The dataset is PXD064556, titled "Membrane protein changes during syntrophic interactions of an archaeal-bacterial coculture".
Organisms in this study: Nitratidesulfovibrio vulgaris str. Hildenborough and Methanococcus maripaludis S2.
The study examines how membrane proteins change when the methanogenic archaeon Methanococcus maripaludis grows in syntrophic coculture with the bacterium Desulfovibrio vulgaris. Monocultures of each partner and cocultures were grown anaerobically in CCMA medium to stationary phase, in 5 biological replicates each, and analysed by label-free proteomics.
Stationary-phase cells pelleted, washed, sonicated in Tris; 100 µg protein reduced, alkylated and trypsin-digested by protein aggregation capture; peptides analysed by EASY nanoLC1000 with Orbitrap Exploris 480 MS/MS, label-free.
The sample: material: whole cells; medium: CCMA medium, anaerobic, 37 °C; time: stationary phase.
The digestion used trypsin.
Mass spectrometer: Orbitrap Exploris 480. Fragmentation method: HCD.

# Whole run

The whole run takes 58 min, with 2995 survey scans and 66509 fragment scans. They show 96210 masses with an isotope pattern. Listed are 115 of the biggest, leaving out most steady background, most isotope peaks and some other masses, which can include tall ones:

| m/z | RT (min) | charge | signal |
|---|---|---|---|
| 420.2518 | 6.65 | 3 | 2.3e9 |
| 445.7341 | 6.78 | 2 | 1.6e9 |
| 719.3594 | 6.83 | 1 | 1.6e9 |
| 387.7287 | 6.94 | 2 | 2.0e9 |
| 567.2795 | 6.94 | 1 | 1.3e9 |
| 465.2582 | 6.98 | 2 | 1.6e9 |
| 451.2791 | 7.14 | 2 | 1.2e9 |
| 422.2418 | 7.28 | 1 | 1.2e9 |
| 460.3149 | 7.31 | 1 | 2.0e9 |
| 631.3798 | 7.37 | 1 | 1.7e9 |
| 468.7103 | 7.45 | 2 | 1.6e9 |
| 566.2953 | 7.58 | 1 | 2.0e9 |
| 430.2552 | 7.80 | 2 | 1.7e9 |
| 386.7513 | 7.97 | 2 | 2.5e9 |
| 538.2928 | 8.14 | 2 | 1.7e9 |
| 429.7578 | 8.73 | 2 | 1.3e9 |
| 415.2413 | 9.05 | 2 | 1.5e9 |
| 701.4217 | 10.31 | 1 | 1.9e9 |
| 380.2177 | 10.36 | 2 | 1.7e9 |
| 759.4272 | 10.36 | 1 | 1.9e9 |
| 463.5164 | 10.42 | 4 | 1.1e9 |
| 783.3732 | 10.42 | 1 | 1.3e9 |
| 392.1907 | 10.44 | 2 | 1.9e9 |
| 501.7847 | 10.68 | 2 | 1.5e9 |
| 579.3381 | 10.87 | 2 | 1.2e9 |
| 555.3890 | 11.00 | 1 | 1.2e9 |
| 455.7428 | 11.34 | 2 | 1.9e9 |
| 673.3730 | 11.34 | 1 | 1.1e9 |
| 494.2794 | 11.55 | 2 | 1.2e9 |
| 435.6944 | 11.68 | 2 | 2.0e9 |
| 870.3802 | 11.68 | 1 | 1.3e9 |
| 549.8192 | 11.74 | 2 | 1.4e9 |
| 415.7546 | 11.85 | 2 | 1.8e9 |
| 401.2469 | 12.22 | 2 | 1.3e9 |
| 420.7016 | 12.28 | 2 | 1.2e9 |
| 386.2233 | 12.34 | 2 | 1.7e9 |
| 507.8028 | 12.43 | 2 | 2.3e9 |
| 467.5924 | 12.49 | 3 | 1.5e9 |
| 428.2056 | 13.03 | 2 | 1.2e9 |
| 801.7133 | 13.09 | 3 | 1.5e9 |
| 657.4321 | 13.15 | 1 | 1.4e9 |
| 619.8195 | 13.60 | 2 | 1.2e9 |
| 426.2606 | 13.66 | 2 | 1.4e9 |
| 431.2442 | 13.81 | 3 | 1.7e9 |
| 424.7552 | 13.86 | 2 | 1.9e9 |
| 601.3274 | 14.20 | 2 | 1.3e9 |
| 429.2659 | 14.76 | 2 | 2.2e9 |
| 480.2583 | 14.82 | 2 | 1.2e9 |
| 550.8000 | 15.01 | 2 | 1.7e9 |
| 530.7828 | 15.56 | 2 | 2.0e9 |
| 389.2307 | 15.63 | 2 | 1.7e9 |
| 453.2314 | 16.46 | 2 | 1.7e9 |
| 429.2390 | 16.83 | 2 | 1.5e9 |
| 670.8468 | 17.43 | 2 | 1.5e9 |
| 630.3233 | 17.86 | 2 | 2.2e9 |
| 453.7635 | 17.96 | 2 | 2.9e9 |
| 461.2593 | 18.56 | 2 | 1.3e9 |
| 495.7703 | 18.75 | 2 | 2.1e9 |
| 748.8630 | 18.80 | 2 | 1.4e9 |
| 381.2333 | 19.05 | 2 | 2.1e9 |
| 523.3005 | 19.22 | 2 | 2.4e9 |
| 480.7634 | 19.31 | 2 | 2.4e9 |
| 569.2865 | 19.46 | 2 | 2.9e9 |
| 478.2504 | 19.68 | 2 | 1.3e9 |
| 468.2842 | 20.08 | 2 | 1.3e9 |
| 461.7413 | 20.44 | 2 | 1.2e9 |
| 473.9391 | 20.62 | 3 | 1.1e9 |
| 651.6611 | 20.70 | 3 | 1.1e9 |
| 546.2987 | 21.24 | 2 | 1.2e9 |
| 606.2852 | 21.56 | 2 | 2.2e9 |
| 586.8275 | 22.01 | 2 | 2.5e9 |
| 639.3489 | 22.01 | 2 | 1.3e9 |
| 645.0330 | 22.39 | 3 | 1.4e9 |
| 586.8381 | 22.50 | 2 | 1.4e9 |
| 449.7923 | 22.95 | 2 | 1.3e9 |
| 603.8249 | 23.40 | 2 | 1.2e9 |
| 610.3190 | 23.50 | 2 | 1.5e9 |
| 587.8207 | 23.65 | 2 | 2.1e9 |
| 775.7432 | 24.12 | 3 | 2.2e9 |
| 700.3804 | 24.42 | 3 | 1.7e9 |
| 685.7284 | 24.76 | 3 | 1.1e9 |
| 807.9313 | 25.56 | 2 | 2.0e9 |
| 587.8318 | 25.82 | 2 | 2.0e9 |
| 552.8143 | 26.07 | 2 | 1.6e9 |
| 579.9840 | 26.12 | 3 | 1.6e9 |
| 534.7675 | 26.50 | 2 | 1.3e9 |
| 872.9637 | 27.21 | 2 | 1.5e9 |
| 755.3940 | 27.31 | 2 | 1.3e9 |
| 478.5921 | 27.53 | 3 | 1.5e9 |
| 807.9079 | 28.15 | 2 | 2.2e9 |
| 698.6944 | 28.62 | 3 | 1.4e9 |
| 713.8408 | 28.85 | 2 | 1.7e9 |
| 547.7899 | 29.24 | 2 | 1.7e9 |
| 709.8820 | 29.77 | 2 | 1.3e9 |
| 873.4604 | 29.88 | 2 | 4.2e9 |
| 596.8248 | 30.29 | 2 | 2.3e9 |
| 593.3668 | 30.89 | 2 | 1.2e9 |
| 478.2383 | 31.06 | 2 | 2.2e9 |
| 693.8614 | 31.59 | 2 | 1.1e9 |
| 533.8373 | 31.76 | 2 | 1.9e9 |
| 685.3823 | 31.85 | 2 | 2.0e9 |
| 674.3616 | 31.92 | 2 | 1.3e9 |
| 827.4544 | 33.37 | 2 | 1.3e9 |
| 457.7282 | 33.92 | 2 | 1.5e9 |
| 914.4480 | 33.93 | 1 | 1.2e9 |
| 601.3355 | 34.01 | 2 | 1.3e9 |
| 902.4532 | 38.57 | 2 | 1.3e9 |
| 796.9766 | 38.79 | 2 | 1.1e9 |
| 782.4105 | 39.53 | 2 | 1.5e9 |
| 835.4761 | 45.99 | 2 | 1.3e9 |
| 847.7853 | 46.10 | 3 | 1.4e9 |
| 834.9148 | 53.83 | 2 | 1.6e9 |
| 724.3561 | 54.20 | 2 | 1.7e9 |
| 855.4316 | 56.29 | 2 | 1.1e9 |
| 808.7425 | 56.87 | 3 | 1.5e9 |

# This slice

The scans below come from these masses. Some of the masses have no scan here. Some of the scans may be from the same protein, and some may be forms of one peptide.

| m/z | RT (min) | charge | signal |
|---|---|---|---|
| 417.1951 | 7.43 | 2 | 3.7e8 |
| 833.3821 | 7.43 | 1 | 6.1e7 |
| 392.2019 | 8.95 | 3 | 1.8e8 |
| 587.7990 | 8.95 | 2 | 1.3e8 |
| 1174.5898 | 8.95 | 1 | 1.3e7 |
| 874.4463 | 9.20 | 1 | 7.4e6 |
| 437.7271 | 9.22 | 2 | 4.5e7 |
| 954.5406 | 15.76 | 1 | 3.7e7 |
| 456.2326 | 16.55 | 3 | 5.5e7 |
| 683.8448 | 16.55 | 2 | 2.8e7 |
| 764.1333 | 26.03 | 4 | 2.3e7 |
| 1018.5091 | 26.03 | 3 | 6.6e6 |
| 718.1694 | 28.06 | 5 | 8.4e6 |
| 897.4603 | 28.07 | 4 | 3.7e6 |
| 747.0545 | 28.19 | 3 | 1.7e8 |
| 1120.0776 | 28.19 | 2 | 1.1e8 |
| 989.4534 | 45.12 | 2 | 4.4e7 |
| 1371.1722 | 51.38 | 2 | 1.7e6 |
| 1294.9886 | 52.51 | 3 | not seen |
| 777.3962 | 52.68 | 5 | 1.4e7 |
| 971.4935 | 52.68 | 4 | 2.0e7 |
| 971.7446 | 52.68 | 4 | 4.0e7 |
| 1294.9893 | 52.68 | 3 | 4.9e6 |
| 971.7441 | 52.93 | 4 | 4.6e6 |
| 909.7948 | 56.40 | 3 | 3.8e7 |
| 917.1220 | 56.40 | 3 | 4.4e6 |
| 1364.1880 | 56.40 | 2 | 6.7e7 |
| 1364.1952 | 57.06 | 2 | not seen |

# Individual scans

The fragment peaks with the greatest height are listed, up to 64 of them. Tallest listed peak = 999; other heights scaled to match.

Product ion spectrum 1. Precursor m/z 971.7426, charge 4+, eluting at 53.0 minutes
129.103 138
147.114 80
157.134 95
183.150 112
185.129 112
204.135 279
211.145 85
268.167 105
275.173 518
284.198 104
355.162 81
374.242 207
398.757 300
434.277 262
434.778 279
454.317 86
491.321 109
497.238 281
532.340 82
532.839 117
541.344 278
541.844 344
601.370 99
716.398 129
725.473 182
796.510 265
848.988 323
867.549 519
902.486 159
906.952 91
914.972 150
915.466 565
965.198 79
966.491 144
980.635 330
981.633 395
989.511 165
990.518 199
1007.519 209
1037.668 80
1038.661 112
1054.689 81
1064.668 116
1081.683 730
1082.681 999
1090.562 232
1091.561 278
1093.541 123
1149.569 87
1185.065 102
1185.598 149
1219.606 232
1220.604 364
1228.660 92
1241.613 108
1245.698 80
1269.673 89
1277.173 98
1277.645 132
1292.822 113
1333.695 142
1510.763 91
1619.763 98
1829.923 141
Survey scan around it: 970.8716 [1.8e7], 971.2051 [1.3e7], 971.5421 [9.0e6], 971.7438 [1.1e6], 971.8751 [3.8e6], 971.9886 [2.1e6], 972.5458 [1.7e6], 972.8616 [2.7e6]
Fragment ions: 147.114 (y(1)), 204.135 (y(2)), 1149.569 (y(21)++), 1185.065 (y(22)++), 1241.613 (y(23)++), 1333.695 (y(25)++), 1510.763 (y(29)++), 1007.519 (y(29)+++), 185.129 (b(2)), 129.103 (y(1)-H2O), 157.134 (a(2))
Candidate peptides:
1) AIEESGYIPGAEIALAIDAAASEFYRDGKYHLAGEGK as its M+1 isotope: low

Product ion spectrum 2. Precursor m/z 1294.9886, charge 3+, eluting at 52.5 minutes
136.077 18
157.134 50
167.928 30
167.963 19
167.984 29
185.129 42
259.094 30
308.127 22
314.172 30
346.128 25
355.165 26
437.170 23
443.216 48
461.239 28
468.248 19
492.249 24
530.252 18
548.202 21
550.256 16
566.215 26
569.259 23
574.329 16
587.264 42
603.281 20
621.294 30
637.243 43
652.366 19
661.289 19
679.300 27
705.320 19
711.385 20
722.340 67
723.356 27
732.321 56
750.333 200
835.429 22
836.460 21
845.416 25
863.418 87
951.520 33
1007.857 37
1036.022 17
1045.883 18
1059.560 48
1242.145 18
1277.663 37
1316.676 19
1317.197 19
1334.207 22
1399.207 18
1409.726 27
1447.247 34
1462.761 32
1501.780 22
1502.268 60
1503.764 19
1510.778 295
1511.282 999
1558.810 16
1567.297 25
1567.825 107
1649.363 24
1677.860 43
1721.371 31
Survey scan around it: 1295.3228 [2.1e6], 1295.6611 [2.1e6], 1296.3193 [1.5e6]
Fragment ions: 461.239 (y(5)), 574.329 (y(6)), 711.385 (y(7)), 1059.560 (y(10)), 1510.778 (y(29)++), 1567.297 (y(30)++), 185.129 (b(2)), 314.172 (b(3)), 443.216 (b(4)), 530.252 (b(5)), 587.264 (b(6)), 750.333 (b(7)), 863.418 (b(8)), 1501.780 (y(29)-H2O++), 1502.268 (y(29)-NH3++), 1558.810 (y(30)-NH3++), 569.259 (b(6)-H2O), 732.321 (b(7)-H2O), 845.416 (b(8)-H2O), 1567.825 (b(16)-H2O), 157.134 (a(2)), 722.340 (a(7)), 835.429 (a(8)), 308.127 (SGY internal), 346.128 (EES internal), 355.165 (PGAE internal), 437.170 (ESGY internal), 468.248 (PGAEI internal), 136.077 (imm Y), 1511.282 (y(29)++ 13C)
Candidate peptides:
1) AIEESGYIPGAEIALAIDAAASEFYRDGKYHLAGEGK: high

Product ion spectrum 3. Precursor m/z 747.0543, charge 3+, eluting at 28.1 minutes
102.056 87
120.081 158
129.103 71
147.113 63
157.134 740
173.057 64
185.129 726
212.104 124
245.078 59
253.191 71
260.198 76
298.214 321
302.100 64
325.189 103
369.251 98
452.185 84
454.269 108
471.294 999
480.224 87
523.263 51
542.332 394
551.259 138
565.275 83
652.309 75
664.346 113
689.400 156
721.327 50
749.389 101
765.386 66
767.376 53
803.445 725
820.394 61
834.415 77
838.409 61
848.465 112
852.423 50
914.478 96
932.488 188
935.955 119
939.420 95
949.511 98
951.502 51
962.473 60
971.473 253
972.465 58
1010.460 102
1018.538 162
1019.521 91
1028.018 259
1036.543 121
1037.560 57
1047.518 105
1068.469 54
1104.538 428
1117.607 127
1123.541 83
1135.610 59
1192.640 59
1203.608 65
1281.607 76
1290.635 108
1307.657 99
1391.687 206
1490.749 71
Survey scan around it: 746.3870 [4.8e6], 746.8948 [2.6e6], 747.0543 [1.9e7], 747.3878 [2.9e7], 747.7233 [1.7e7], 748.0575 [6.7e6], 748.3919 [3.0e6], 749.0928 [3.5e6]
Fragment ions: 147.113 (y(1)), 260.198 (y(2)), 471.294 (y(4)), 542.332 (y(5)), 689.400 (y(6)), 803.445 (y(8)), 932.488 (y(9)), 1047.518 (y(10)), 1104.538 (y(11)), 1203.608 (y(12)), 1290.635 (y(13)), 1391.687 (y(14)), 1490.749 (y(15)), 935.955 (y(19)++), 971.473 (y(20)++), 1028.018 (y(21)++), 185.129 (b(2)), 298.214 (b(3)), 369.251 (b(4)), 749.389 (b(8)), 848.465 (b(9)), 949.511 (b(10)), 1036.543 (b(11)), 1135.610 (b(12)), 1192.640 (b(13)), 1307.657 (b(14)), 129.103 (y(1)-H2O), 454.269 (y(4)-NH3), 914.478 (y(9)-H2O), 834.415 (y(17)-NH3++), 962.473 (y(20)-H2O++), 1018.538 (b(11)-H2O), 1117.607 (b(12)-H2O), 157.134 (a(2)), 173.057 (DG internal), 212.104 (PN internal), 245.078 (DE internal), 302.100 (GDE internal), 325.189 (PNL internal), 102.056 (imm E), 120.081 (imm F)
Candidate peptides:
1) ALLAADGHVTSVGDEGGFAPNLK: very high

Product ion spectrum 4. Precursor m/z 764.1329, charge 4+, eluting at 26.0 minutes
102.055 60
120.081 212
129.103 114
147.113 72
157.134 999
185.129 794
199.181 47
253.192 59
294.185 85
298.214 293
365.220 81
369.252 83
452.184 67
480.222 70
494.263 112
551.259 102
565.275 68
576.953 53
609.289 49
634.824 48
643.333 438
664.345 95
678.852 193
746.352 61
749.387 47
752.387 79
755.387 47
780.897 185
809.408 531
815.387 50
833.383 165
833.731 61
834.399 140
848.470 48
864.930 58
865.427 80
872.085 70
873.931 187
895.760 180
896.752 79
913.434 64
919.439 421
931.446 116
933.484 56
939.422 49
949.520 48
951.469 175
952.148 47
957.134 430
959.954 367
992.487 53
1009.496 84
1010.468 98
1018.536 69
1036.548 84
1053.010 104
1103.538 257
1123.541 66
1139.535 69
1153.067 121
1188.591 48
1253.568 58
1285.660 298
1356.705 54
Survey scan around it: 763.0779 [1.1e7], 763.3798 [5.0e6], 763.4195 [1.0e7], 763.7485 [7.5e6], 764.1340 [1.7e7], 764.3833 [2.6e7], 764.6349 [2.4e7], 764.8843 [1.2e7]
Relative to scan 3, the neutral mass is about 814.36 Da heavier. Recurring here: scan 3's b(2), b(3), b(4), b(9), b(10), b(11) and y(1). Moved by the same mass: scan 3's y(4) to 1285.660 (y(11) here), y(5) to 1356.705 (y(12) here).
Fragment ions: 147.113 (y(1)), 294.185 (y(2)), 365.220 (y(3)), 494.263 (y(4)), 609.289 (y(5)), 746.352 (y(6)), 833.383 (y(7)), 1285.660 (y(11)), 643.333 (y(11)++), 1356.705 (y(12)), 678.852 (y(12)++), 752.387 (y(13)++), 780.897 (y(14)++), 809.408 (y(15)++), 873.931 (y(16)++), 931.446 (y(17)++), 959.954 (y(18)++), 1009.496 (y(19)++), 1053.010 (y(20)++), 1103.538 (y(21)++), 1153.067 (y(22)++), 833.731 (y(24)+++), 872.085 (y(25)+++), 895.760 (y(26)+++), 919.439 (y(27)+++), 957.134 (y(28)+++), 185.129 (b(2)), 298.214 (b(3)), 369.252 (b(4)), 848.470 (b(9)), 949.520 (b(10)), 1036.548 (b(11)), 129.103 (y(1)-H2O), 634.824 (y(11)-NH3++), 864.930 (y(16)-H2O++), 1018.536 (b(11)-H2O), 157.134 (a(2)), 102.055 (imm E), 120.081 (imm F), 865.427 (y(16)-H2O++ 13C)
Candidate peptides:
1) ALLAADGHVTSVGDEGGFAPNLKSHDEAFK: very high

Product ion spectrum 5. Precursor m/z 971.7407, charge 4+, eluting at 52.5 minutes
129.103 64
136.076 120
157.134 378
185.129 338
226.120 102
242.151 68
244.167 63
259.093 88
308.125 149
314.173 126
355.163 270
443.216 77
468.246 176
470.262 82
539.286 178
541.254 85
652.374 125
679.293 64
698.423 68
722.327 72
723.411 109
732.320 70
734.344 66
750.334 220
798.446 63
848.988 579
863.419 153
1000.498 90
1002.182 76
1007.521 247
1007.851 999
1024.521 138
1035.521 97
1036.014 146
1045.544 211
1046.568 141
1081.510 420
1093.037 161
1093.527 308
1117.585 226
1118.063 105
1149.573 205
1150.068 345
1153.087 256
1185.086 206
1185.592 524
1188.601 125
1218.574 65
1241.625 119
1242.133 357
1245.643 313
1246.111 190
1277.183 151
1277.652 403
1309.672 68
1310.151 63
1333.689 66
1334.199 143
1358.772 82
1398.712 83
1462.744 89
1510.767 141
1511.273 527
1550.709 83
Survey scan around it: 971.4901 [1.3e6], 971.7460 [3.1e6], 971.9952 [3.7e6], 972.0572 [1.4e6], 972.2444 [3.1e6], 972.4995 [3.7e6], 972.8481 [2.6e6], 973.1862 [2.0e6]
Fragment ions: none made
Candidate peptides: unknown

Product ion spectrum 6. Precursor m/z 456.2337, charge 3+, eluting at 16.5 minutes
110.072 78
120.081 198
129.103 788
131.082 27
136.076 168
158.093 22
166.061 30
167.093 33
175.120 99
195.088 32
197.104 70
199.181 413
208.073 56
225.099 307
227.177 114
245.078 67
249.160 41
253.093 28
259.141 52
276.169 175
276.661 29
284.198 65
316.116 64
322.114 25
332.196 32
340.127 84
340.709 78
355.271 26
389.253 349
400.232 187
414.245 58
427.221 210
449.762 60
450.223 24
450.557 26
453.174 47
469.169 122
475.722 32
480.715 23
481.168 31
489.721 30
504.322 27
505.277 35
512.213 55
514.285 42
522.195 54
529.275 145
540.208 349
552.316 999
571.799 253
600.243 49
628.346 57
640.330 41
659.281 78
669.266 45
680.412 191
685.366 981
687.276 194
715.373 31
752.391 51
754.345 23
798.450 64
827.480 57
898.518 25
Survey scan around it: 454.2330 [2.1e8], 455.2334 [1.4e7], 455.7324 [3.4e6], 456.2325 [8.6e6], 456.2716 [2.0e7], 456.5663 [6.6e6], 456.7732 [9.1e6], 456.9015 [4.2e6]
Fragment ions: 175.120 (y(1)), 276.169 (y(2)), 389.253 (y(3)), 552.316 (y(4)), 276.661 (y(4)++), 680.412 (y(5)), 340.709 (y(5)++), 827.480 (y(6)), 414.245 (y(6)++), 898.518 (y(7)), 449.762 (y(7)++), 514.285 (y(8)++), 571.799 (y(9)++), 640.330 (y(10)++), 427.221 (y(10)+++), 225.099 (b(2)), 340.127 (b(3)), 469.169 (b(4)), 540.208 (b(5)), 687.276 (b(6)), 489.721 (b(8)++), 158.093 (y(1)-NH3), 259.141 (y(2)-NH3), 332.196 (y(5)-NH3++), 505.277 (y(8)-H2O++), 322.114 (b(3)-H2O), 522.195 (b(5)-H2O), 669.266 (b(6)-H2O), 480.715 (b(8)-H2O++), 197.104 (a(2)), 512.213 (a(5)), 659.281 (a(6)), 450.557 (parent-NH3+++), 245.078 (DE internal), 253.093 (HD internal), 316.116 (DEA internal), 453.174 (HDEA internal), 110.072 (imm H), 120.081 (imm F), 136.076 (imm Y)
Candidate peptides:
1) SHDEAFKYITR: very high
Likely co-fragmented peptide: LIGVEPAGR, 2+, precursor 456.27. Ions: 227.177 (b(2)), 284.198 (b(3)), 400.232 (y(4)), 529.275 (y(5)), 628.346 (y(6)), 685.366 (y(7)), 798.450 (y(8))

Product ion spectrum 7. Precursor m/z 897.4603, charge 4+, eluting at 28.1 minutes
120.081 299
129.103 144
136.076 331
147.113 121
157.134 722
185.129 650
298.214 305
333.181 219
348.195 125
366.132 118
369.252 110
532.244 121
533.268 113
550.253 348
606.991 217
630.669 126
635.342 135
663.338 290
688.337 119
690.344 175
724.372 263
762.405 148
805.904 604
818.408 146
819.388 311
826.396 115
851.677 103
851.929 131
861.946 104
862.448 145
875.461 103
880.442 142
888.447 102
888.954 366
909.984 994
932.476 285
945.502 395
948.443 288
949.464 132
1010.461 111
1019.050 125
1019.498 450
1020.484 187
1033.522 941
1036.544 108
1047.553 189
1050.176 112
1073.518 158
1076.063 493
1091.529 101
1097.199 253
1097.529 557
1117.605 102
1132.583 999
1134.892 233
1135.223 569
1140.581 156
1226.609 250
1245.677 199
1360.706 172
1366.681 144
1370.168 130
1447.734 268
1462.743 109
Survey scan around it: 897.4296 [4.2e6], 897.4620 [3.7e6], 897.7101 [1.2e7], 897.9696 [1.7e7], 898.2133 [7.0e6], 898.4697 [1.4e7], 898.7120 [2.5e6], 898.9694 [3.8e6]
Against scan 4, this peptide measures about 533.31 Da heavier. The peaks in common include that scan's b(2), b(3), b(4) and b(11). Shifted by that mass, divided by the ion's charge: that scan's y(7) to 1366.681 (y(11) here), y(11)++ to 909.984 (y(15)++ here), y(12)++ to 945.502 (y(16)++ here), y(13)++ to 1019.050 (y(17)++ here), y(14)++ to 1047.553 (y(18)++ here).
Fragment ions: 1366.681 (y(11)), 909.984 (y(15)++), 606.991 (y(15)+++), 945.502 (y(16)++), 630.669 (y(16)+++), 1019.050 (y(17)++), 1047.553 (y(18)++), 1076.063 (y(19)++), 1140.581 (y(20)++), 1226.609 (y(22)++), 1370.168 (y(25)++), 1073.518 (y(30)+++), 1097.199 (y(31)+++), 1134.892 (y(32)+++), 185.129 (b(2)), 298.214 (b(3)), 369.252 (b(4)), 1036.544 (b(11)), 1117.605 (b(12)-H2O), 157.134 (a(2)), 120.081 (imm F), 136.076 (imm Y), 1097.529 (y(31)+++ 13C), 1135.223 (y(32)+++ 13C)
Candidate peptides:
1) ALLAADGHVTSVGDEGGFAPNLKSHDEAFKYITR: high

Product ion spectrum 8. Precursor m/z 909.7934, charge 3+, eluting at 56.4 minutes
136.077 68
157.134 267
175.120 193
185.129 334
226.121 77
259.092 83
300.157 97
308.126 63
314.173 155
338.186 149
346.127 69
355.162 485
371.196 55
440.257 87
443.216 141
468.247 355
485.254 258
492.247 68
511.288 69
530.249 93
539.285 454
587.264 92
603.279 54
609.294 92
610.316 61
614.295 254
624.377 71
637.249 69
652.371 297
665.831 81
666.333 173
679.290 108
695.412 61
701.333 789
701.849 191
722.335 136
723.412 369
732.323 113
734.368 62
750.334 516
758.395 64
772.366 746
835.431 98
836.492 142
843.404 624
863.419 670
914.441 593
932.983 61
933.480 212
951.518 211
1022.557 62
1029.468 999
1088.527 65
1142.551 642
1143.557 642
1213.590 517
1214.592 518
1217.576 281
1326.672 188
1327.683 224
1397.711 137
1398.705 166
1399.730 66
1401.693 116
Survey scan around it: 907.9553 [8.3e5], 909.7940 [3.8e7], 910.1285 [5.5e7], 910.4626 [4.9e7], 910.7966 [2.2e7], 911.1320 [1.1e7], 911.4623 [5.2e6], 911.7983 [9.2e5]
Compared with scan 2, this peptide measures about 1155.59 Da lighter. The peaks in common include scan 2's b(2), b(3), b(4), b(5), b(6), b(7) and b(8). Shifted by that mass, divided by the ion's charge: scan 2's y(29)++ to 932.983 (y(18)++ here).
Fragment ions: 175.120 (y(1)), 338.186 (y(2)), 485.254 (y(3)), 614.295 (y(4)), 701.333 (y(5)), 772.366 (y(6)), 843.404 (y(7)), 914.441 (y(8)), 1029.468 (y(9)), 1142.551 (y(10)), 1213.590 (y(11)), 1326.672 (y(12)), 1397.711 (y(13)), 932.983 (y(18)++), 185.129 (b(2)), 314.173 (b(3)), 443.216 (b(4)), 530.249 (b(5)), 587.264 (b(6)), 750.334 (b(7)), 863.419 (b(8)), 1088.527 (b(11)), 1217.576 (b(12)), 1401.693 (b(14)), 732.323 (b(7)-H2O), 157.134 (a(2)), 722.335 (a(7)), 226.121 (PGA internal), 259.092 (EE internal), 300.157 (AID internal), 308.126 (SGY internal), 346.127 (EES internal), 355.162 (PGAE internal), 371.196 (GAEI internal), 468.247 (PGAEI internal), 539.285 (PGAEIA internal), 136.077 (imm Y), 1143.557 (y(10) 13C), 1214.592 (y(11) 13C), 1327.683 (y(12) 13C), 1398.705 (y(13) 13C)
Candidate peptides:
1) AIEESGYIPGAEIALAIDAAASEFYR: very high

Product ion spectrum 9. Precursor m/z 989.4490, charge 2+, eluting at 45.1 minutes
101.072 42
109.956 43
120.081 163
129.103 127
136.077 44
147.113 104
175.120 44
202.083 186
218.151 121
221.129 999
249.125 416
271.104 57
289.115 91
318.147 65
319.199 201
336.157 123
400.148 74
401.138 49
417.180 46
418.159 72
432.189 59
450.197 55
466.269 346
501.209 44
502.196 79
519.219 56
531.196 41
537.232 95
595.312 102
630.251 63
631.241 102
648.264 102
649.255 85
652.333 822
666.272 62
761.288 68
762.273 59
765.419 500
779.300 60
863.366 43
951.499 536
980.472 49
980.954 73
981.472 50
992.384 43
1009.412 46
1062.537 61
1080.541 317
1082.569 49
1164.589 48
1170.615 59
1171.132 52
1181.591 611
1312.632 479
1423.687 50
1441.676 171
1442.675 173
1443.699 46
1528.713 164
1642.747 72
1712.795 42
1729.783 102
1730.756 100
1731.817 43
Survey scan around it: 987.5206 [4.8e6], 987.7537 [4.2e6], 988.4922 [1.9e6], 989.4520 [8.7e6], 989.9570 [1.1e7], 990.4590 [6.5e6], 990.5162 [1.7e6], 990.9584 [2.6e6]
Fragment ions: 147.113 (y(1)), 218.151 (y(2)), 319.199 (y(3)), 466.269 (y(4)), 595.312 (y(5)), 652.333 (y(6)), 765.419 (y(7)), 951.499 (y(8)), 1080.541 (y(9)), 1181.591 (y(10)), 1312.632 (y(11)), 1441.676 (y(12)), 1528.713 (y(13)), 1642.747 (y(14)), 1729.783 (y(15)), 249.125 (b(2)), 336.157 (b(3)), 450.197 (b(4)), 537.232 (b(5)), 666.272 (b(6)), 129.103 (y(1)-H2O), 1062.537 (y(9)-H2O), 318.147 (b(3)-H2O), 432.189 (b(4)-H2O), 519.219 (b(5)-H2O), 648.264 (b(6)-H2O), 649.255 (b(6)-NH3), 779.300 (b(7)-H2O), 221.129 (a(2)), 202.083 (SN internal), 271.104 (SNS-H2O internal), 289.115 (SNS internal), 417.180 (TEW internal), 418.159 (SNSE internal), 120.081 (imm F), 1442.675 (y(12) 13C)
Candidate peptides:
1) TFSNSEMTEWLGEFTAK: high

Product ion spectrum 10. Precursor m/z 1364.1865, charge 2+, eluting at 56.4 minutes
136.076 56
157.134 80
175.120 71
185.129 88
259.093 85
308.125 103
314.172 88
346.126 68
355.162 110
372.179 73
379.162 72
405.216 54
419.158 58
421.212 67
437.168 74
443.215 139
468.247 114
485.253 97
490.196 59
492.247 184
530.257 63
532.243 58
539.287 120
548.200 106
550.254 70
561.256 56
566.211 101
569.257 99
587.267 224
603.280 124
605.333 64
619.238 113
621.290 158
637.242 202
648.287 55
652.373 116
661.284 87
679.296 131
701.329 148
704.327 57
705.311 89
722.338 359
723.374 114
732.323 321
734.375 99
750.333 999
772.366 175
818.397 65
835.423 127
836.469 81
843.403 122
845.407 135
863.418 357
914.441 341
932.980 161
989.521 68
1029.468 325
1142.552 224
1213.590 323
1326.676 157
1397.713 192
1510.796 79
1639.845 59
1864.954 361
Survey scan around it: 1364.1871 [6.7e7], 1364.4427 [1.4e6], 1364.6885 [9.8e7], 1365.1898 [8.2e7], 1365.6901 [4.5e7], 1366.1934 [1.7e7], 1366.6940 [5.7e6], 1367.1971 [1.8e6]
Same neutral mass as scan 8, in a different charge state and at about the same time. Recurring here: scan 8's y(7), y(8), y(9), y(10), y(11), y(12), y(13) and y(18)++.
Fragment ions: 175.120 (y(1)), 485.253 (y(3)), 701.329 (y(5)), 772.366 (y(6)), 843.403 (y(7)), 914.441 (y(8)), 1029.468 (y(9)), 1142.552 (y(10)), 1213.590 (y(11)), 1326.676 (y(12)), 1397.713 (y(13)), 1510.796 (y(14)), 1639.845 (y(15)), 1864.954 (y(18)), 932.980 (y(18)++), 989.521 (y(19)++), 185.129 (b(2)), 314.172 (b(3)), 443.215 (b(4)), 587.267 (b(6)), 750.333 (b(7)), 863.418 (b(8)), 569.257 (b(6)-H2O), 732.323 (b(7)-H2O), 845.407 (b(8)-H2O), 157.134 (a(2)), 722.338 (a(7)), 835.423 (a(8)), 259.093 (EE internal), 308.125 (SGY internal), 346.126 (EES internal), 355.162 (PGAE internal), 372.179 (IEE internal), 421.212 (SGYI internal), 437.168 (ESGY internal), 468.247 (PGAEI internal), 539.287 (PGAEIA internal), 136.076 (imm Y)
Candidate peptides:
1) AIEESGYIPGAEIALAIDAAASEFYR: very high

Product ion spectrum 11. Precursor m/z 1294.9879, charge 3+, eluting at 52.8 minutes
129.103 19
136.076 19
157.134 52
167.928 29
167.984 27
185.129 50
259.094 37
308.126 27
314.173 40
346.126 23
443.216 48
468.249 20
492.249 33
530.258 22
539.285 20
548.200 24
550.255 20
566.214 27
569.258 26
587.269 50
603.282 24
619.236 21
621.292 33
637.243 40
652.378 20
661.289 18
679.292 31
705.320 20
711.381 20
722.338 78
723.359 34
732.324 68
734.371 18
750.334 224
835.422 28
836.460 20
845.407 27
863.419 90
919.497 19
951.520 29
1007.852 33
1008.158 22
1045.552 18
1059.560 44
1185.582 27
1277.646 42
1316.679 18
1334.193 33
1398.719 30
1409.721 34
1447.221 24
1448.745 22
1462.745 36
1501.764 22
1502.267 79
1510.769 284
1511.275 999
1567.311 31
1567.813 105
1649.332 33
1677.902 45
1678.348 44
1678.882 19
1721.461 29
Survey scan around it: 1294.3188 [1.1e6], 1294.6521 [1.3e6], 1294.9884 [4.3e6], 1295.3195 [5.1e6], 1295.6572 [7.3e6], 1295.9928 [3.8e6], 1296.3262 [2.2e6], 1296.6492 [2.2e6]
The same precursor as scan 2 and at about the same time. Shared peaks include that scan's b(4), b(6), b(7), b(8), y(7), y(10), y(29)++ and y(30)++.
Fragment ions: 711.381 (y(7)), 1059.560 (y(10)), 1510.769 (y(29)++), 1567.311 (y(30)++), 185.129 (b(2)), 314.173 (b(3)), 443.216 (b(4)), 587.269 (b(6)), 750.334 (b(7)), 863.419 (b(8)), 129.103 (y(1)-H2O), 1501.764 (y(29)-H2O++), 569.258 (b(6)-H2O), 732.324 (b(7)-H2O), 845.407 (b(8)-H2O), 1567.813 (b(16)-H2O), 157.134 (a(2)), 722.338 (a(7)), 835.422 (a(8)), 308.126 (SGY internal), 346.126 (EES internal), 468.249 (PGAEI internal), 539.285 (PGAEIA internal), 136.076 (imm Y)
Candidate peptides:
1) AIEESGYIPGAEIALAIDAAASEFYRDGKYHLAGEGK: low

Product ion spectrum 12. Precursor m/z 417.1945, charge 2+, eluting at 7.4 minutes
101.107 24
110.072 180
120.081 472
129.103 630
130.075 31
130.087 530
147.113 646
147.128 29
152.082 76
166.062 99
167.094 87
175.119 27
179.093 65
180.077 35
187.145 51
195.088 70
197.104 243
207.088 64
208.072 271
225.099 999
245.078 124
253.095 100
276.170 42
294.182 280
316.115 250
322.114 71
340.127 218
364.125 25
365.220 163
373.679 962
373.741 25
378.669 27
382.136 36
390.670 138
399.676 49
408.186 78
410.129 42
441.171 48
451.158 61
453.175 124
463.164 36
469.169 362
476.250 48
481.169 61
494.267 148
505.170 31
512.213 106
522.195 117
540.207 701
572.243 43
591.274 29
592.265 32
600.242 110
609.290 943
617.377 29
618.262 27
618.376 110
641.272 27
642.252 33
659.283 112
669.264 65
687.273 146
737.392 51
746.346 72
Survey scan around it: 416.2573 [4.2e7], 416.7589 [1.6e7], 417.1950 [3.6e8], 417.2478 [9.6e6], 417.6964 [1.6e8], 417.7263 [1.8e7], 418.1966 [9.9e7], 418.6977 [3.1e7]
Compared with scan 6, the neutral mass is about 533.30 Da lighter. Shared peaks include scan 6's b(2), b(3), b(4), b(5) and b(6). Shifted by that mass, divided by the ion's charge: that scan's y(6) to 294.182 (y(2) here), y(7) to 365.220 (y(3) here), y(10)++ to 373.679 (y(6)++ here).
Fragment ions: 147.113 (y(1)), 294.182 (y(2)), 365.220 (y(3)), 494.267 (y(4)), 609.290 (y(5)), 746.346 (y(6)), 373.679 (y(6)++), 225.099 (b(2)), 340.127 (b(3)), 469.169 (b(4)), 540.207 (b(5)), 687.273 (b(6)), 129.103 (y(1)-H2O), 130.087 (y(1)-NH3), 276.170 (y(2)-H2O), 476.250 (y(4)-H2O), 591.274 (y(5)-H2O), 592.265 (y(5)-NH3), 207.088 (b(2)-H2O), 322.114 (b(3)-H2O), 451.158 (b(4)-H2O), 522.195 (b(5)-H2O), 669.264 (b(6)-H2O), 197.104 (a(2)), 441.171 (a(4)), 512.213 (a(5)), 659.283 (a(6)), 408.186 (parent-H2O++), 245.078 (DE internal), 253.095 (HD internal), 316.115 (DEA internal), 364.125 (HDE-H2O internal), 382.136 (HDE internal), 453.175 (HDEA internal), 101.107 (imm K), 110.072 (imm H), 120.081 (imm F)
Candidate peptides:
1) SHDEAFK: very high

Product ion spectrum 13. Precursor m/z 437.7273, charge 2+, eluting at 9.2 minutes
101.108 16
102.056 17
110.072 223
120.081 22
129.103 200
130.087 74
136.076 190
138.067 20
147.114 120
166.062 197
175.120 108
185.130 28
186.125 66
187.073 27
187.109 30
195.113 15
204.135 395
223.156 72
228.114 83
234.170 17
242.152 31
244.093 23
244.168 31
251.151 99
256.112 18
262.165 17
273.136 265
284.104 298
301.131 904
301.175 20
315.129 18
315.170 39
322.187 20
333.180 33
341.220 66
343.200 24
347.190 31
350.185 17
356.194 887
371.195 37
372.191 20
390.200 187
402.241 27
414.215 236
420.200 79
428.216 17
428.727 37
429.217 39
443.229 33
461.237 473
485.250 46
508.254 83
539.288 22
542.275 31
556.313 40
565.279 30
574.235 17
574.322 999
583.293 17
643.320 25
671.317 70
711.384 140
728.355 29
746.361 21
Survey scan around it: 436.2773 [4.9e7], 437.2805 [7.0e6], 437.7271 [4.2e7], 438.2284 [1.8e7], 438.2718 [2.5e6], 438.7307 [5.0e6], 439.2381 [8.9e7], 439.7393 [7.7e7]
Against scan 2, the neutral mass is about 3008.50 Da lighter. Recurring here: scan 2's y(5), y(6) and y(7).
Fragment ions: 147.114 (y(1)), 204.135 (y(2)), 333.180 (y(3)), 390.200 (y(4)), 461.237 (y(5)), 574.322 (y(6)), 711.384 (y(7)), 356.194 (y(7)++), 301.131 (b(2)), 414.215 (b(3)), 485.250 (b(4)), 542.275 (b(5)), 671.317 (b(6)), 129.103 (y(1)-H2O), 130.087 (y(1)-NH3), 186.125 (y(2)-H2O), 187.109 (y(2)-NH3), 315.170 (y(3)-H2O), 372.191 (y(4)-H2O), 443.229 (y(5)-H2O), 556.313 (y(6)-H2O), 347.190 (y(7)-H2O++), 273.136 (a(2)), 643.320 (a(6)), 429.217 (parent-NH3++), 185.130 (LA internal), 187.073 (GE internal), 223.156 (HL-CO internal), 242.152 (LAG internal), 244.093 (GEG internal), 251.151 (HL internal), 315.129 (AGEG internal), 322.187 (HLA internal), 371.195 (LAGE internal), 101.108 (imm K), 102.056 (imm E), 110.072 (imm H), 136.076 (imm Y)
Candidate peptides:
1) YHLAGEGK: very high

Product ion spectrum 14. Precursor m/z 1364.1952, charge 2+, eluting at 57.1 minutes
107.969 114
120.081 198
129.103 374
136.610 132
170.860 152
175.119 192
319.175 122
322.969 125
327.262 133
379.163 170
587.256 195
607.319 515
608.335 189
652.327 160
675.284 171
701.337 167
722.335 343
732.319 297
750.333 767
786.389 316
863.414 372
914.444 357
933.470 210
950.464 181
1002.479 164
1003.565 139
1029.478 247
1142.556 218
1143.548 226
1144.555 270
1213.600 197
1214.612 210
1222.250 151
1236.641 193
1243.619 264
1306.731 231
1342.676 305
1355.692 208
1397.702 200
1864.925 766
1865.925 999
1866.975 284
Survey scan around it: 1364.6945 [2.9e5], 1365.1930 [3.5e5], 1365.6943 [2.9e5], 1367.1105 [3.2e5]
The same precursor as scan 10. Shared peaks include that scan's y(1), y(5), y(8), y(9), y(10), y(11), y(13) and y(18).
Fragment ions: 175.119 (y(1)), 701.337 (y(5)), 914.444 (y(8)), 1029.478 (y(9)), 1142.556 (y(10)), 1213.600 (y(11)), 1397.702 (y(13)), 1864.925 (y(18)), 587.256 (b(6)), 750.333 (b(7)), 863.414 (b(8)), 732.319 (b(7)-H2O), 1866.975 (b(19)-H2O), 722.335 (a(7)), 1355.692 (parent-NH3++), 120.081 (imm F), 1214.612 (y(11) 13C), 1865.925 (y(18) 13C)
Candidate peptides:
1) AIEESGYIPGAEIALAIDAAASEFYR: high

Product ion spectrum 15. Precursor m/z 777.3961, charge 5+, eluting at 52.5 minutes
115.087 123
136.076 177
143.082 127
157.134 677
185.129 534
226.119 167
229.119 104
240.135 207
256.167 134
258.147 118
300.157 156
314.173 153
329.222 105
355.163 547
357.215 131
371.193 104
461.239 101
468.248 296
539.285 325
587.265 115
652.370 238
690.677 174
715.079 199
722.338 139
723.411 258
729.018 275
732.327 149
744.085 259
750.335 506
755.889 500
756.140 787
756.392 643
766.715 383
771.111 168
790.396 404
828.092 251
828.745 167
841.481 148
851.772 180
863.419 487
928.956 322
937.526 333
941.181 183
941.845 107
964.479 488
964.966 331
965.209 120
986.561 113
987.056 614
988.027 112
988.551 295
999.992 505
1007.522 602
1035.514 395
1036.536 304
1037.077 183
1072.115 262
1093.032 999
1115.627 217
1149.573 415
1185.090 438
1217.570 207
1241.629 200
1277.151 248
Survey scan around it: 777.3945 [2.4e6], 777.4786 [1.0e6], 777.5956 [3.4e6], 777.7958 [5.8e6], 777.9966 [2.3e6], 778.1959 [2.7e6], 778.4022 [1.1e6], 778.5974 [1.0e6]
The same neutral mass as scan 2, at another charge and at about the same time. Shared peaks include scan 2's b(2), b(3), b(6), b(7), b(8) and y(5).
Fragment ions: 461.239 (y(5)), 928.956 (y(16)++), 964.479 (y(17)++), 999.992 (y(18)++), 1035.514 (y(19)++), 690.677 (y(19)+++), 1093.032 (y(20)++), 729.018 (y(20)+++), 1149.573 (y(21)++), 766.715 (y(21)+++), 1185.090 (y(22)++), 790.396 (y(22)+++), 1241.629 (y(23)++), 828.092 (y(23)+++), 1277.151 (y(24)++), 851.772 (y(24)+++), 1007.522 (y(29)+++), 185.129 (b(2)), 314.173 (b(3)), 587.265 (b(6)), 750.335 (b(7)), 863.419 (b(8)), 1217.570 (b(12)), 732.327 (b(7)-H2O), 157.134 (a(2)), 722.338 (a(7)), 115.087 (AA-CO internal), 143.082 (AA internal), 226.119 (PGA internal), 229.119 (ID internal), 256.167 (ALA internal), 300.157 (AID internal), 355.163 (PGAE internal), 371.193 (GAEI internal), 468.248 (PGAEI internal), 539.285 (PGAEIA internal), 136.076 (imm Y)
Candidate peptides:
1) AIEESGYIPGAEIALAIDAAASEFYRDGKYHLAGEGK: high

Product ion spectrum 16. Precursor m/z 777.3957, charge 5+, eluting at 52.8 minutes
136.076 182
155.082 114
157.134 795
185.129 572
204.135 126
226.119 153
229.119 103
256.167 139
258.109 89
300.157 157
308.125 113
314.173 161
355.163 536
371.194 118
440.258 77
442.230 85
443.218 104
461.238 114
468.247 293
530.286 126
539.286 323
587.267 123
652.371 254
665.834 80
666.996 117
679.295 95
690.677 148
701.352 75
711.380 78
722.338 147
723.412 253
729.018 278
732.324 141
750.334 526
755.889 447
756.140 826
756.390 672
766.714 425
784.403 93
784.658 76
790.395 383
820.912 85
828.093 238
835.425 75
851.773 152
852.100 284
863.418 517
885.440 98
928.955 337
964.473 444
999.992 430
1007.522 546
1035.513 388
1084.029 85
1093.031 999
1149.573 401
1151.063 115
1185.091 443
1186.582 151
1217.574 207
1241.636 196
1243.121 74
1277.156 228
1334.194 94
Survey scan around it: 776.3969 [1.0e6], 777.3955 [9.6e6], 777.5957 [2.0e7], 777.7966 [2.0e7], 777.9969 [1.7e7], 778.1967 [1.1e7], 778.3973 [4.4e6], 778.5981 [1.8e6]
The same neutral mass as scan 2, at another charge and at about the same time. Recurring here: scan 2's b(2), b(3), b(4), b(6), b(7), b(8), y(5) and y(7).
Fragment ions: 204.135 (y(2)), 461.238 (y(5)), 711.380 (y(7)), 530.286 (y(10)++), 820.912 (y(14)++), 885.440 (y(15)++), 928.955 (y(16)++), 964.473 (y(17)++), 999.992 (y(18)++), 666.996 (y(18)+++), 1035.513 (y(19)++), 690.677 (y(19)+++), 1093.031 (y(20)++), 729.018 (y(20)+++), 1149.573 (y(21)++), 766.714 (y(21)+++), 1185.091 (y(22)++), 790.395 (y(22)+++), 1241.636 (y(23)++), 828.093 (y(23)+++), 1277.156 (y(24)++), 851.773 (y(24)+++), 1007.522 (y(29)+++), 185.129 (b(2)), 314.173 (b(3)), 443.218 (b(4)), 587.267 (b(6)), 750.334 (b(7)), 863.418 (b(8)), 1217.574 (b(12)), 1084.029 (y(20)-H2O++), 732.324 (b(7)-H2O), 157.134 (a(2)), 722.338 (a(7)), 835.425 (a(8)), 155.082 (PG internal), 226.119 (PGA internal), 229.119 (ID internal), 256.167 (ALA internal), 258.109 (GAE internal), 300.157 (AID internal), 308.125 (SGY internal), 355.163 (PGAE internal), 371.194 (GAEI internal), 468.247 (PGAEI internal), 539.286 (PGAEIA internal), 136.076 (imm Y), 852.100 (y(24)+++ 13C)
Candidate peptides:
1) AIEESGYIPGAEIALAIDAAASEFYRDGKYHLAGEGK: very high

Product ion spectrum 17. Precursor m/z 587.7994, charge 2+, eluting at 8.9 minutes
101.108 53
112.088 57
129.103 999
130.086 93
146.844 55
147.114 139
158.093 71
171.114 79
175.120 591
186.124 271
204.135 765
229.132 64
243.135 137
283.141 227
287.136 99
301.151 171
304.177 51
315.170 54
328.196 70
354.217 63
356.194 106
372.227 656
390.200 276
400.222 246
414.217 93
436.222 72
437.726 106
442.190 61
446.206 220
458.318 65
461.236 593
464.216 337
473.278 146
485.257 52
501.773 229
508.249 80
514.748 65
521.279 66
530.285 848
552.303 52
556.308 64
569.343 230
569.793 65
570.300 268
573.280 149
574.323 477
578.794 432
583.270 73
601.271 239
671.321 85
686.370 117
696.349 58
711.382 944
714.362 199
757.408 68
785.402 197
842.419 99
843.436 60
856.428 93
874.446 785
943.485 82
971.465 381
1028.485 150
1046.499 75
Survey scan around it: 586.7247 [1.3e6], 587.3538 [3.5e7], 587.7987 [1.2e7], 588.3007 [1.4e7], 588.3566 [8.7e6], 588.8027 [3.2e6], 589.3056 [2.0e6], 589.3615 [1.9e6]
Relative to scan 13, the neutral mass is about 300.14 Da heavier. Recurring here: scan 13's y(1), y(2), y(4), y(5), y(6), y(7) and y(7)++. Moved by the same mass: scan 13's b(2) to 601.271 (b(5) here), b(3) to 714.362 (b(6) here), b(4) to 785.402 (b(7) here), b(5) to 842.419 (b(8) here), b(6) to 971.465 (b(9) here).
Fragment ions: 147.114 (y(1)), 204.135 (y(2)), 390.200 (y(4)), 461.236 (y(5)), 574.323 (y(6)), 711.382 (y(7)), 356.194 (y(7)++), 874.446 (y(8)), 437.726 (y(8)++), 501.773 (y(9)++), 530.285 (y(10)++), 301.151 (b(3)), 464.216 (b(4)), 601.271 (b(5)), 714.362 (b(6)), 785.402 (b(7)), 842.419 (b(8)), 971.465 (b(9)), 1028.485 (b(10)), 514.748 (b(10)++), 129.103 (y(1)-H2O), 130.086 (y(1)-NH3), 186.124 (y(2)-H2O), 315.170 (y(3)-H2O), 556.308 (y(6)-H2O), 856.428 (y(8)-H2O), 521.279 (y(10)-H2O++), 283.141 (b(3)-H2O), 446.206 (b(4)-H2O), 583.270 (b(5)-H2O), 696.349 (b(6)-H2O), 436.222 (a(4)), 573.280 (a(5)), 686.370 (a(6)), 578.794 (parent-H2O++), 414.217 (YHL internal), 101.108 (imm K)
Candidate peptides:
1) DGKYHLAGEGK: very high

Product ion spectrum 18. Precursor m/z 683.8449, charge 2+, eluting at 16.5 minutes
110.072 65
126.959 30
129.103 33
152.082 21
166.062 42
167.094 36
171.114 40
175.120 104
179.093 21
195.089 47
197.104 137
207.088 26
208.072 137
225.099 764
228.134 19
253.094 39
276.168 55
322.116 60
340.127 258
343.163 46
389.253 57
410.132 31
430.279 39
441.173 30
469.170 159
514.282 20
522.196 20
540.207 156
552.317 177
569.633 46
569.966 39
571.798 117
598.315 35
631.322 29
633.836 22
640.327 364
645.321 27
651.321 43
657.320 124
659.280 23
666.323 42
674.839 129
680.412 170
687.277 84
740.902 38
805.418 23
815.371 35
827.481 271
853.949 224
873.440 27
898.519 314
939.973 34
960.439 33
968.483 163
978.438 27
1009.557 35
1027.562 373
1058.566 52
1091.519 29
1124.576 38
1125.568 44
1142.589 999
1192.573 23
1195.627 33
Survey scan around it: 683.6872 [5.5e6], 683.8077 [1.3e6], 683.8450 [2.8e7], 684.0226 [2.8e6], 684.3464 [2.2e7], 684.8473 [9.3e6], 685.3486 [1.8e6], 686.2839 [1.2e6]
Same neutral mass as scan 6, at another charge and at about the same time. Recurring here: that scan's y(3), y(4), y(5), y(6), y(7), y(8)++, y(9)++ and y(10)++.
Fragment ions: 175.120 (y(1)), 276.168 (y(2)), 389.253 (y(3)), 552.317 (y(4)), 680.412 (y(5)), 827.481 (y(6)), 898.519 (y(7)), 1027.562 (y(8)), 514.282 (y(8)++), 1142.589 (y(9)), 571.798 (y(9)++), 640.327 (y(10)++), 225.099 (b(2)), 340.127 (b(3)), 469.170 (b(4)), 540.207 (b(5)), 687.277 (b(6)), 815.371 (b(7)), 978.438 (b(8)), 1091.519 (b(9)), 1192.573 (b(10)), 1009.557 (y(8)-H2O), 1124.576 (y(9)-H2O), 1125.568 (y(9)-NH3), 631.322 (y(10)-H2O++), 207.088 (b(2)-H2O), 322.116 (b(3)-H2O), 522.196 (b(5)-H2O), 197.104 (a(2)), 441.173 (a(4)), 659.280 (a(6)), 674.839 (parent-H2O++), 253.094 (HD internal), 110.072 (imm H)
Candidate peptides:
1) SHDEAFKYITR: very high
Likely co-fragmented peptide: IGGDPELTAHGKEQADALAR, 3+, precursor 683.69. Ions: 171.114 (b(2)), 228.134 (b(3)), 343.163 (b(4)), 430.279 (y(4)), 873.440 (y(8)), 1058.566 (y(10)), 1195.627 (y(11))

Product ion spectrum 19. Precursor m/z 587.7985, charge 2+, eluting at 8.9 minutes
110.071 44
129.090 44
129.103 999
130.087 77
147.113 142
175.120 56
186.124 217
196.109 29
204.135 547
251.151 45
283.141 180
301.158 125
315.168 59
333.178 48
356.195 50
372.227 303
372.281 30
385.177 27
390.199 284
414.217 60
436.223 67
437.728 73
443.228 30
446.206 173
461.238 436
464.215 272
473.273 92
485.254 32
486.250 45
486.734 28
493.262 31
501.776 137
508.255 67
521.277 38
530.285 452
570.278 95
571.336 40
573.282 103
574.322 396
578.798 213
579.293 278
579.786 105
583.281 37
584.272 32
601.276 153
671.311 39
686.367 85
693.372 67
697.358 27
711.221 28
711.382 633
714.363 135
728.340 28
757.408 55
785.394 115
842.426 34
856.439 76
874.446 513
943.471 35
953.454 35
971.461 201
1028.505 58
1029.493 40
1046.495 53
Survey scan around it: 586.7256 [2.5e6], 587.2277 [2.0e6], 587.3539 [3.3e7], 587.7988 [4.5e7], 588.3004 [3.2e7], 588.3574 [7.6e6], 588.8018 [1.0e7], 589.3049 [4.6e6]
Same precursor as scan 17 and at about the same time. Recurring here: that scan's y(5), y(6), y(7), y(7)++, y(8), y(8)++, y(9)++ and y(10)++.
Fragment ions: 147.113 (y(1)), 204.135 (y(2)), 333.178 (y(3)), 390.199 (y(4)), 461.238 (y(5)), 574.322 (y(6)), 711.382 (y(7)), 356.195 (y(7)++), 874.446 (y(8)), 437.728 (y(8)++), 501.776 (y(9)++), 530.285 (y(10)++), 464.215 (b(4)), 601.276 (b(5)), 714.363 (b(6)), 785.394 (b(7)), 842.426 (b(8)), 971.461 (b(9)), 129.103 (y(1)-H2O), 130.087 (y(1)-NH3), 186.124 (y(2)-H2O), 315.168 (y(3)-H2O), 443.228 (y(5)-H2O), 693.372 (y(7)-H2O), 856.439 (y(8)-H2O), 493.262 (y(9)-NH3++), 521.277 (y(10)-H2O++), 283.141 (b(3)-H2O), 446.206 (b(4)-H2O), 953.454 (b(9)-H2O), 436.223 (a(4)), 573.282 (a(5)), 686.367 (a(6)), 757.408 (a(7)), 943.471 (a(9)), 578.798 (parent-H2O++), 251.151 (HL internal), 414.217 (YHL internal), 485.254 (YHLA internal), 486.250 (GKYH internal), 110.071 (imm H)
Candidate peptides:
1) DGKYHLAGEGK: very high

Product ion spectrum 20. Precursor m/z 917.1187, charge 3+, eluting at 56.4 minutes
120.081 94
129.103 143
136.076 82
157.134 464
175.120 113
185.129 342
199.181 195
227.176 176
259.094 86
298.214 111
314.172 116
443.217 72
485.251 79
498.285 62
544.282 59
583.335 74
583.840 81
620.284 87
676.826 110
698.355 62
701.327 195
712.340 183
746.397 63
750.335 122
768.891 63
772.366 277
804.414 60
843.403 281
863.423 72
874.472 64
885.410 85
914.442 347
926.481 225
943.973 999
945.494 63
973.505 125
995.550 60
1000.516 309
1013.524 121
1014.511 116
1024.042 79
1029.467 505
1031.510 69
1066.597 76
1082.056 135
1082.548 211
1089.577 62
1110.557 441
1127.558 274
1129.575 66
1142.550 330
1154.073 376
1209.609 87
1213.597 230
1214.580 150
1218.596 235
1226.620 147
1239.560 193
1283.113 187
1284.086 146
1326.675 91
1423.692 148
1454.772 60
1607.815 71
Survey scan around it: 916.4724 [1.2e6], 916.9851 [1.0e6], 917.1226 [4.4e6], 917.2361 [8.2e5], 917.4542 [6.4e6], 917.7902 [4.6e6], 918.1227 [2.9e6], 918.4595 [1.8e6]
Compared with scan 14, the neutral mass is about 21.96 Da heavier. The peaks in common include scan 14's b(7), b(8), y(1), y(5), y(8), y(9), y(10) and y(11).
Fragment ions: 175.120 (y(1)), 485.251 (y(3)), 701.327 (y(5)), 772.366 (y(6)), 843.403 (y(7)), 914.442 (y(8)), 1029.467 (y(9)), 1142.550 (y(10)), 1213.597 (y(11)), 1326.675 (y(12)), 943.973 (y(18)++), 1000.516 (y(19)++), 1082.056 (y(20)++), 1110.557 (y(21)++), 1154.073 (y(22)++), 1218.596 (y(23)++), 1283.113 (y(24)++), 185.129 (b(2)), 314.172 (b(3)), 443.217 (b(4)), 750.335 (b(7)), 863.423 (b(8)), 1239.560 (b(12)), 1423.692 (b(14)), 1607.815 (b(16)), 157.134 (a(2)), 259.094 (EE internal), 298.214 (IAL internal), 120.081 (imm F), 136.076 (imm Y), 1082.548 (y(20)++ 13C)
Candidate peptides:
1) AIEESGYIPGAEIALAIDAAASEFYR, carrying a sodium ion in place of a proton (+21.982 Da) at an undetermined site: high

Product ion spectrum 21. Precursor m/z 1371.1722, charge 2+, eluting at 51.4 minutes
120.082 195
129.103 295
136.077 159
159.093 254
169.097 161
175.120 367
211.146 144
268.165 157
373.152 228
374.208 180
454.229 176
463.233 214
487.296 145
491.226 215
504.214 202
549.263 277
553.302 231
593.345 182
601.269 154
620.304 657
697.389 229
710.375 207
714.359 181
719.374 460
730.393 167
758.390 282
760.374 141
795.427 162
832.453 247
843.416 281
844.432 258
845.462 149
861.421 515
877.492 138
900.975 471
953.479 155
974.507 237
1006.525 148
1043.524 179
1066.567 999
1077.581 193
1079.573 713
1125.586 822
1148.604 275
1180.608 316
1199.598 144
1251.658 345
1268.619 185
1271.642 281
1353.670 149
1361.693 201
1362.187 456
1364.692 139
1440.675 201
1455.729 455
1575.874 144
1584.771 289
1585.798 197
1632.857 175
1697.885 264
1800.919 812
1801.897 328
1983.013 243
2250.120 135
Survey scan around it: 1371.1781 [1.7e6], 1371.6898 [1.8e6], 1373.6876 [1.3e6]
Fragment ions: 710.375 (y(6)), 953.479 (y(8)), 1268.619 (y(10)), 1440.675 (y(12)), 374.208 (b(3)), 487.296 (b(4)), 129.103 (y(1)-H2O), 1455.729 (b(14)-H2O), 136.077 (imm Y), 159.093 (imm W)
Candidate peptides:
1) YPLISIEDGLAEGDWEGWGELTYK: low
2) PYLWQEGRAYPRDAAMQDSLFAR: very low
Likely co-fragmented peptide: AQSGFPAVGEVLEGFANPHLVAGWMR, 2+, precursor 1370.70. Ions: 175.120 (y(1)), 491.226 (b(5)), 549.263 (y(4)), 620.304 (y(5)), 719.374 (y(6)), 758.390 (b(8)), 832.453 (y(7)), 1043.524 (b(11)), 1066.567 (y(9)), 1180.608 (y(10)), 1251.658 (y(11)), 1983.013 (y(18))

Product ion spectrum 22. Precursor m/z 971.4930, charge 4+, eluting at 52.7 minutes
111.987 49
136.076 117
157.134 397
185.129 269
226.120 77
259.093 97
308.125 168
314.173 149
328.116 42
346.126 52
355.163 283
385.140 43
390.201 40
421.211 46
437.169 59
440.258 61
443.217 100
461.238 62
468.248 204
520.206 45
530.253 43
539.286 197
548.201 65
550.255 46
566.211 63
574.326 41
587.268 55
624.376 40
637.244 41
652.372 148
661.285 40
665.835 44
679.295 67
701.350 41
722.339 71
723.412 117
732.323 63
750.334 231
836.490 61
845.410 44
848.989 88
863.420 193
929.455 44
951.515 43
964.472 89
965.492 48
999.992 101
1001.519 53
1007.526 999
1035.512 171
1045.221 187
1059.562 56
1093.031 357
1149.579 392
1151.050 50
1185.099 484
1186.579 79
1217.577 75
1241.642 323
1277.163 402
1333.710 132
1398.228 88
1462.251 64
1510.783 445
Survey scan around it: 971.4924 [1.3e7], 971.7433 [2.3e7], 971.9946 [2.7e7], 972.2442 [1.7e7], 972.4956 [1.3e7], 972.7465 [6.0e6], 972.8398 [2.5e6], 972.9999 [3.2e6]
Same neutral mass as scan 16, at another charge and at about the same time. Recurring here: scan 16's y(18)++, y(19)++, y(20)++, y(21)++, y(22)++, y(23)++, y(24)++ and y(29)+++.
Fragment ions: 390.201 (y(4)), 461.238 (y(5)), 574.326 (y(6)), 1059.562 (y(10)), 665.835 (y(12)++), 964.472 (y(17)++), 999.992 (y(18)++), 1035.512 (y(19)++), 1093.031 (y(20)++), 1149.579 (y(21)++), 1185.099 (y(22)++), 1241.642 (y(23)++), 1277.163 (y(24)++), 1333.710 (y(25)++), 1398.228 (y(26)++), 1462.251 (y(28)++), 1510.783 (y(29)++), 1007.526 (y(29)+++), 1045.221 (y(30)+++), 185.129 (b(2)), 314.173 (b(3)), 443.217 (b(4)), 530.253 (b(5)), 587.268 (b(6)), 750.334 (b(7)), 863.420 (b(8)), 1217.577 (b(12)), 732.323 (b(7)-H2O), 845.410 (b(8)-H2O), 157.134 (a(2)), 722.339 (a(7)), 226.120 (PGA internal), 259.093 (EE internal), 308.125 (SGY internal), 328.116 (EES-H2O internal), 346.126 (EES internal), 355.163 (PGAE internal), 421.211 (SGYI internal), 437.169 (ESGY internal), 468.248 (PGAEI internal), 539.286 (PGAEIA internal), 136.076 (imm Y)
Candidate peptides:
1) AIEESGYIPGAEIALAIDAAASEFYRDGKYHLAGEGK: very high

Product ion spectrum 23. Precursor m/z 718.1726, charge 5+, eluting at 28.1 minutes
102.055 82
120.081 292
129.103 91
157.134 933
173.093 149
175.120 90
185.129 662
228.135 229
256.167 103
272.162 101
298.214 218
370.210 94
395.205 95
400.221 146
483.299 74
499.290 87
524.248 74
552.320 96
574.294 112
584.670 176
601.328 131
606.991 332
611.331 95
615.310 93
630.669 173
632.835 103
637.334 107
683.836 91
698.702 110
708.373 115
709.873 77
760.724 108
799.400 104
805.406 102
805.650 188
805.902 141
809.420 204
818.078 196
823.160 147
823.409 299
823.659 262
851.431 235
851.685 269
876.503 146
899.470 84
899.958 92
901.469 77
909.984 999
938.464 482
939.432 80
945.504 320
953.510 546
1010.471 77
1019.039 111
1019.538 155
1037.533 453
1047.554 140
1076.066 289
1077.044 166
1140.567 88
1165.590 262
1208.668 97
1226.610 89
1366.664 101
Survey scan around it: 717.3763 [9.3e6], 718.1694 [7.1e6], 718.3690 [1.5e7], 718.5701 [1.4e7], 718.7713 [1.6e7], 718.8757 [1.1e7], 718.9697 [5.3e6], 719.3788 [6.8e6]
The same neutral mass as scan 7, in a different charge state and at about the same time. Recurring here: scan 7's y(15)+++, y(16)++, y(16)+++, y(17)++, y(18)++, y(19)++, y(20)++ and y(22)++.
Fragment ions: 175.120 (y(1)), 552.320 (y(4)), 1366.664 (y(11)), 683.836 (y(11)++), 909.984 (y(15)++), 606.991 (y(15)+++), 945.504 (y(16)++), 630.669 (y(16)+++), 1019.039 (y(17)++), 1047.554 (y(18)++), 698.702 (y(18)+++), 1076.066 (y(19)++), 1140.567 (y(20)++), 760.724 (y(20)+++), 1226.610 (y(22)++), 818.078 (y(22)+++), 185.129 (b(2)), 298.214 (b(3)), 901.469 (y(15)-NH3++), 157.134 (a(2)), 228.135 (NL internal), 256.167 (LAA internal), 395.205 (GHVT internal), 102.055 (imm E), 120.081 (imm F), 1019.538 (y(17)++ 13C)
Candidate peptides:
1) ALLAADGHVTSVGDEGGFAPNLKSHDEAFKYITR: high

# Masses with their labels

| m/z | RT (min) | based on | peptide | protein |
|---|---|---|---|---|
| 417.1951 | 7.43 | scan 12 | SHDEAFK | eno |
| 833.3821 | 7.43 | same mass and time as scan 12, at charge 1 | SHDEAFK | eno |
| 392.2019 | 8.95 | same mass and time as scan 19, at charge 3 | DGKYHLAGEGK | eno |
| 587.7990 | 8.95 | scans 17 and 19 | DGKYHLAGEGK | eno |
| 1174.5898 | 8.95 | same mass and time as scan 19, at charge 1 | DGKYHLAGEGK | eno |
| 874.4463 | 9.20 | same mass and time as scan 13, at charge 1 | YHLAGEGK | eno |
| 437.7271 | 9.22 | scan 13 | YHLAGEGK | eno |
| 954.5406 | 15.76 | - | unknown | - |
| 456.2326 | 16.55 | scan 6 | SHDEAFKYITR | eno |
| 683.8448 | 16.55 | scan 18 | SHDEAFKYITR | eno |
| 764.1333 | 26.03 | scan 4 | ALLAADGHVTSVGDEGGFAPNLKSHDEAFK | eno |
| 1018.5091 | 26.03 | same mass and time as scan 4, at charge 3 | ALLAADGHVTSVGDEGGFAPNLKSHDEAFK | eno |
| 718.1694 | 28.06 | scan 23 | ALLAADGHVTSVGDEGGFAPNLKSHDEAFKYITR | eno |
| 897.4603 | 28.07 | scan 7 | ALLAADGHVTSVGDEGGFAPNLKSHDEAFKYITR | eno |
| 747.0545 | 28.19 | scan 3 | ALLAADGHVTSVGDEGGFAPNLK | eno |
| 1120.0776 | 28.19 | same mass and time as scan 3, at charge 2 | ALLAADGHVTSVGDEGGFAPNLK | eno |
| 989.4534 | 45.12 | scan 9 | TFSNSEMTEWLGEFTAK | eno |
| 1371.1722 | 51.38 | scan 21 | YPLISIEDGLAEGDWEGWGELTYK (uncertain) | eno, if the peptide is right |
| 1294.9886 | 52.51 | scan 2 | AIEESGYIPGAEIALAIDAAASEFYRDGKYHLAGEGK | eno |
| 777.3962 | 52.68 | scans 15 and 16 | AIEESGYIPGAEIALAIDAAASEFYRDGKYHLAGEGK | eno |
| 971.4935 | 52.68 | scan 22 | AIEESGYIPGAEIALAIDAAASEFYRDGKYHLAGEGK | eno |
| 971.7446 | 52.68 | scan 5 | unknown | - |
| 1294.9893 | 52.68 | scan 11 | AIEESGYIPGAEIALAIDAAASEFYRDGKYHLAGEGK (uncertain) | eno, if the peptide is right |
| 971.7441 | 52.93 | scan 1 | AIEESGYIPGAEIALAIDAAASEFYRDGKYHLAGEGK as its M+1 isotope (uncertain) | eno, if the peptide is right |
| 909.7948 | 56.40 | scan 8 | AIEESGYIPGAEIALAIDAAASEFYR | eno |
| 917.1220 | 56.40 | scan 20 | AIEESGYIPGAEIALAIDAAASEFYR + a sodium ion in place of a proton (+21.982 Da) (site open) | eno |
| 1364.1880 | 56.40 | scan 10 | AIEESGYIPGAEIALAIDAAASEFYR | eno |
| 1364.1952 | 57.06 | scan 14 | AIEESGYIPGAEIALAIDAAASEFYR | eno |

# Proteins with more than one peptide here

- Scans 2, 3, 4, 6, 7, 8, 9, 10, 12, 13, 14, 15, 16, 17, 18, 19, 20, 22 and 23: 10 peptides of Enolase (eno, Q72F92, Nitratidesulfovibrio vulgaris). These scans cover residues 191-278 of its 437 residues. Scans 1, 11 and 21 may belong here too.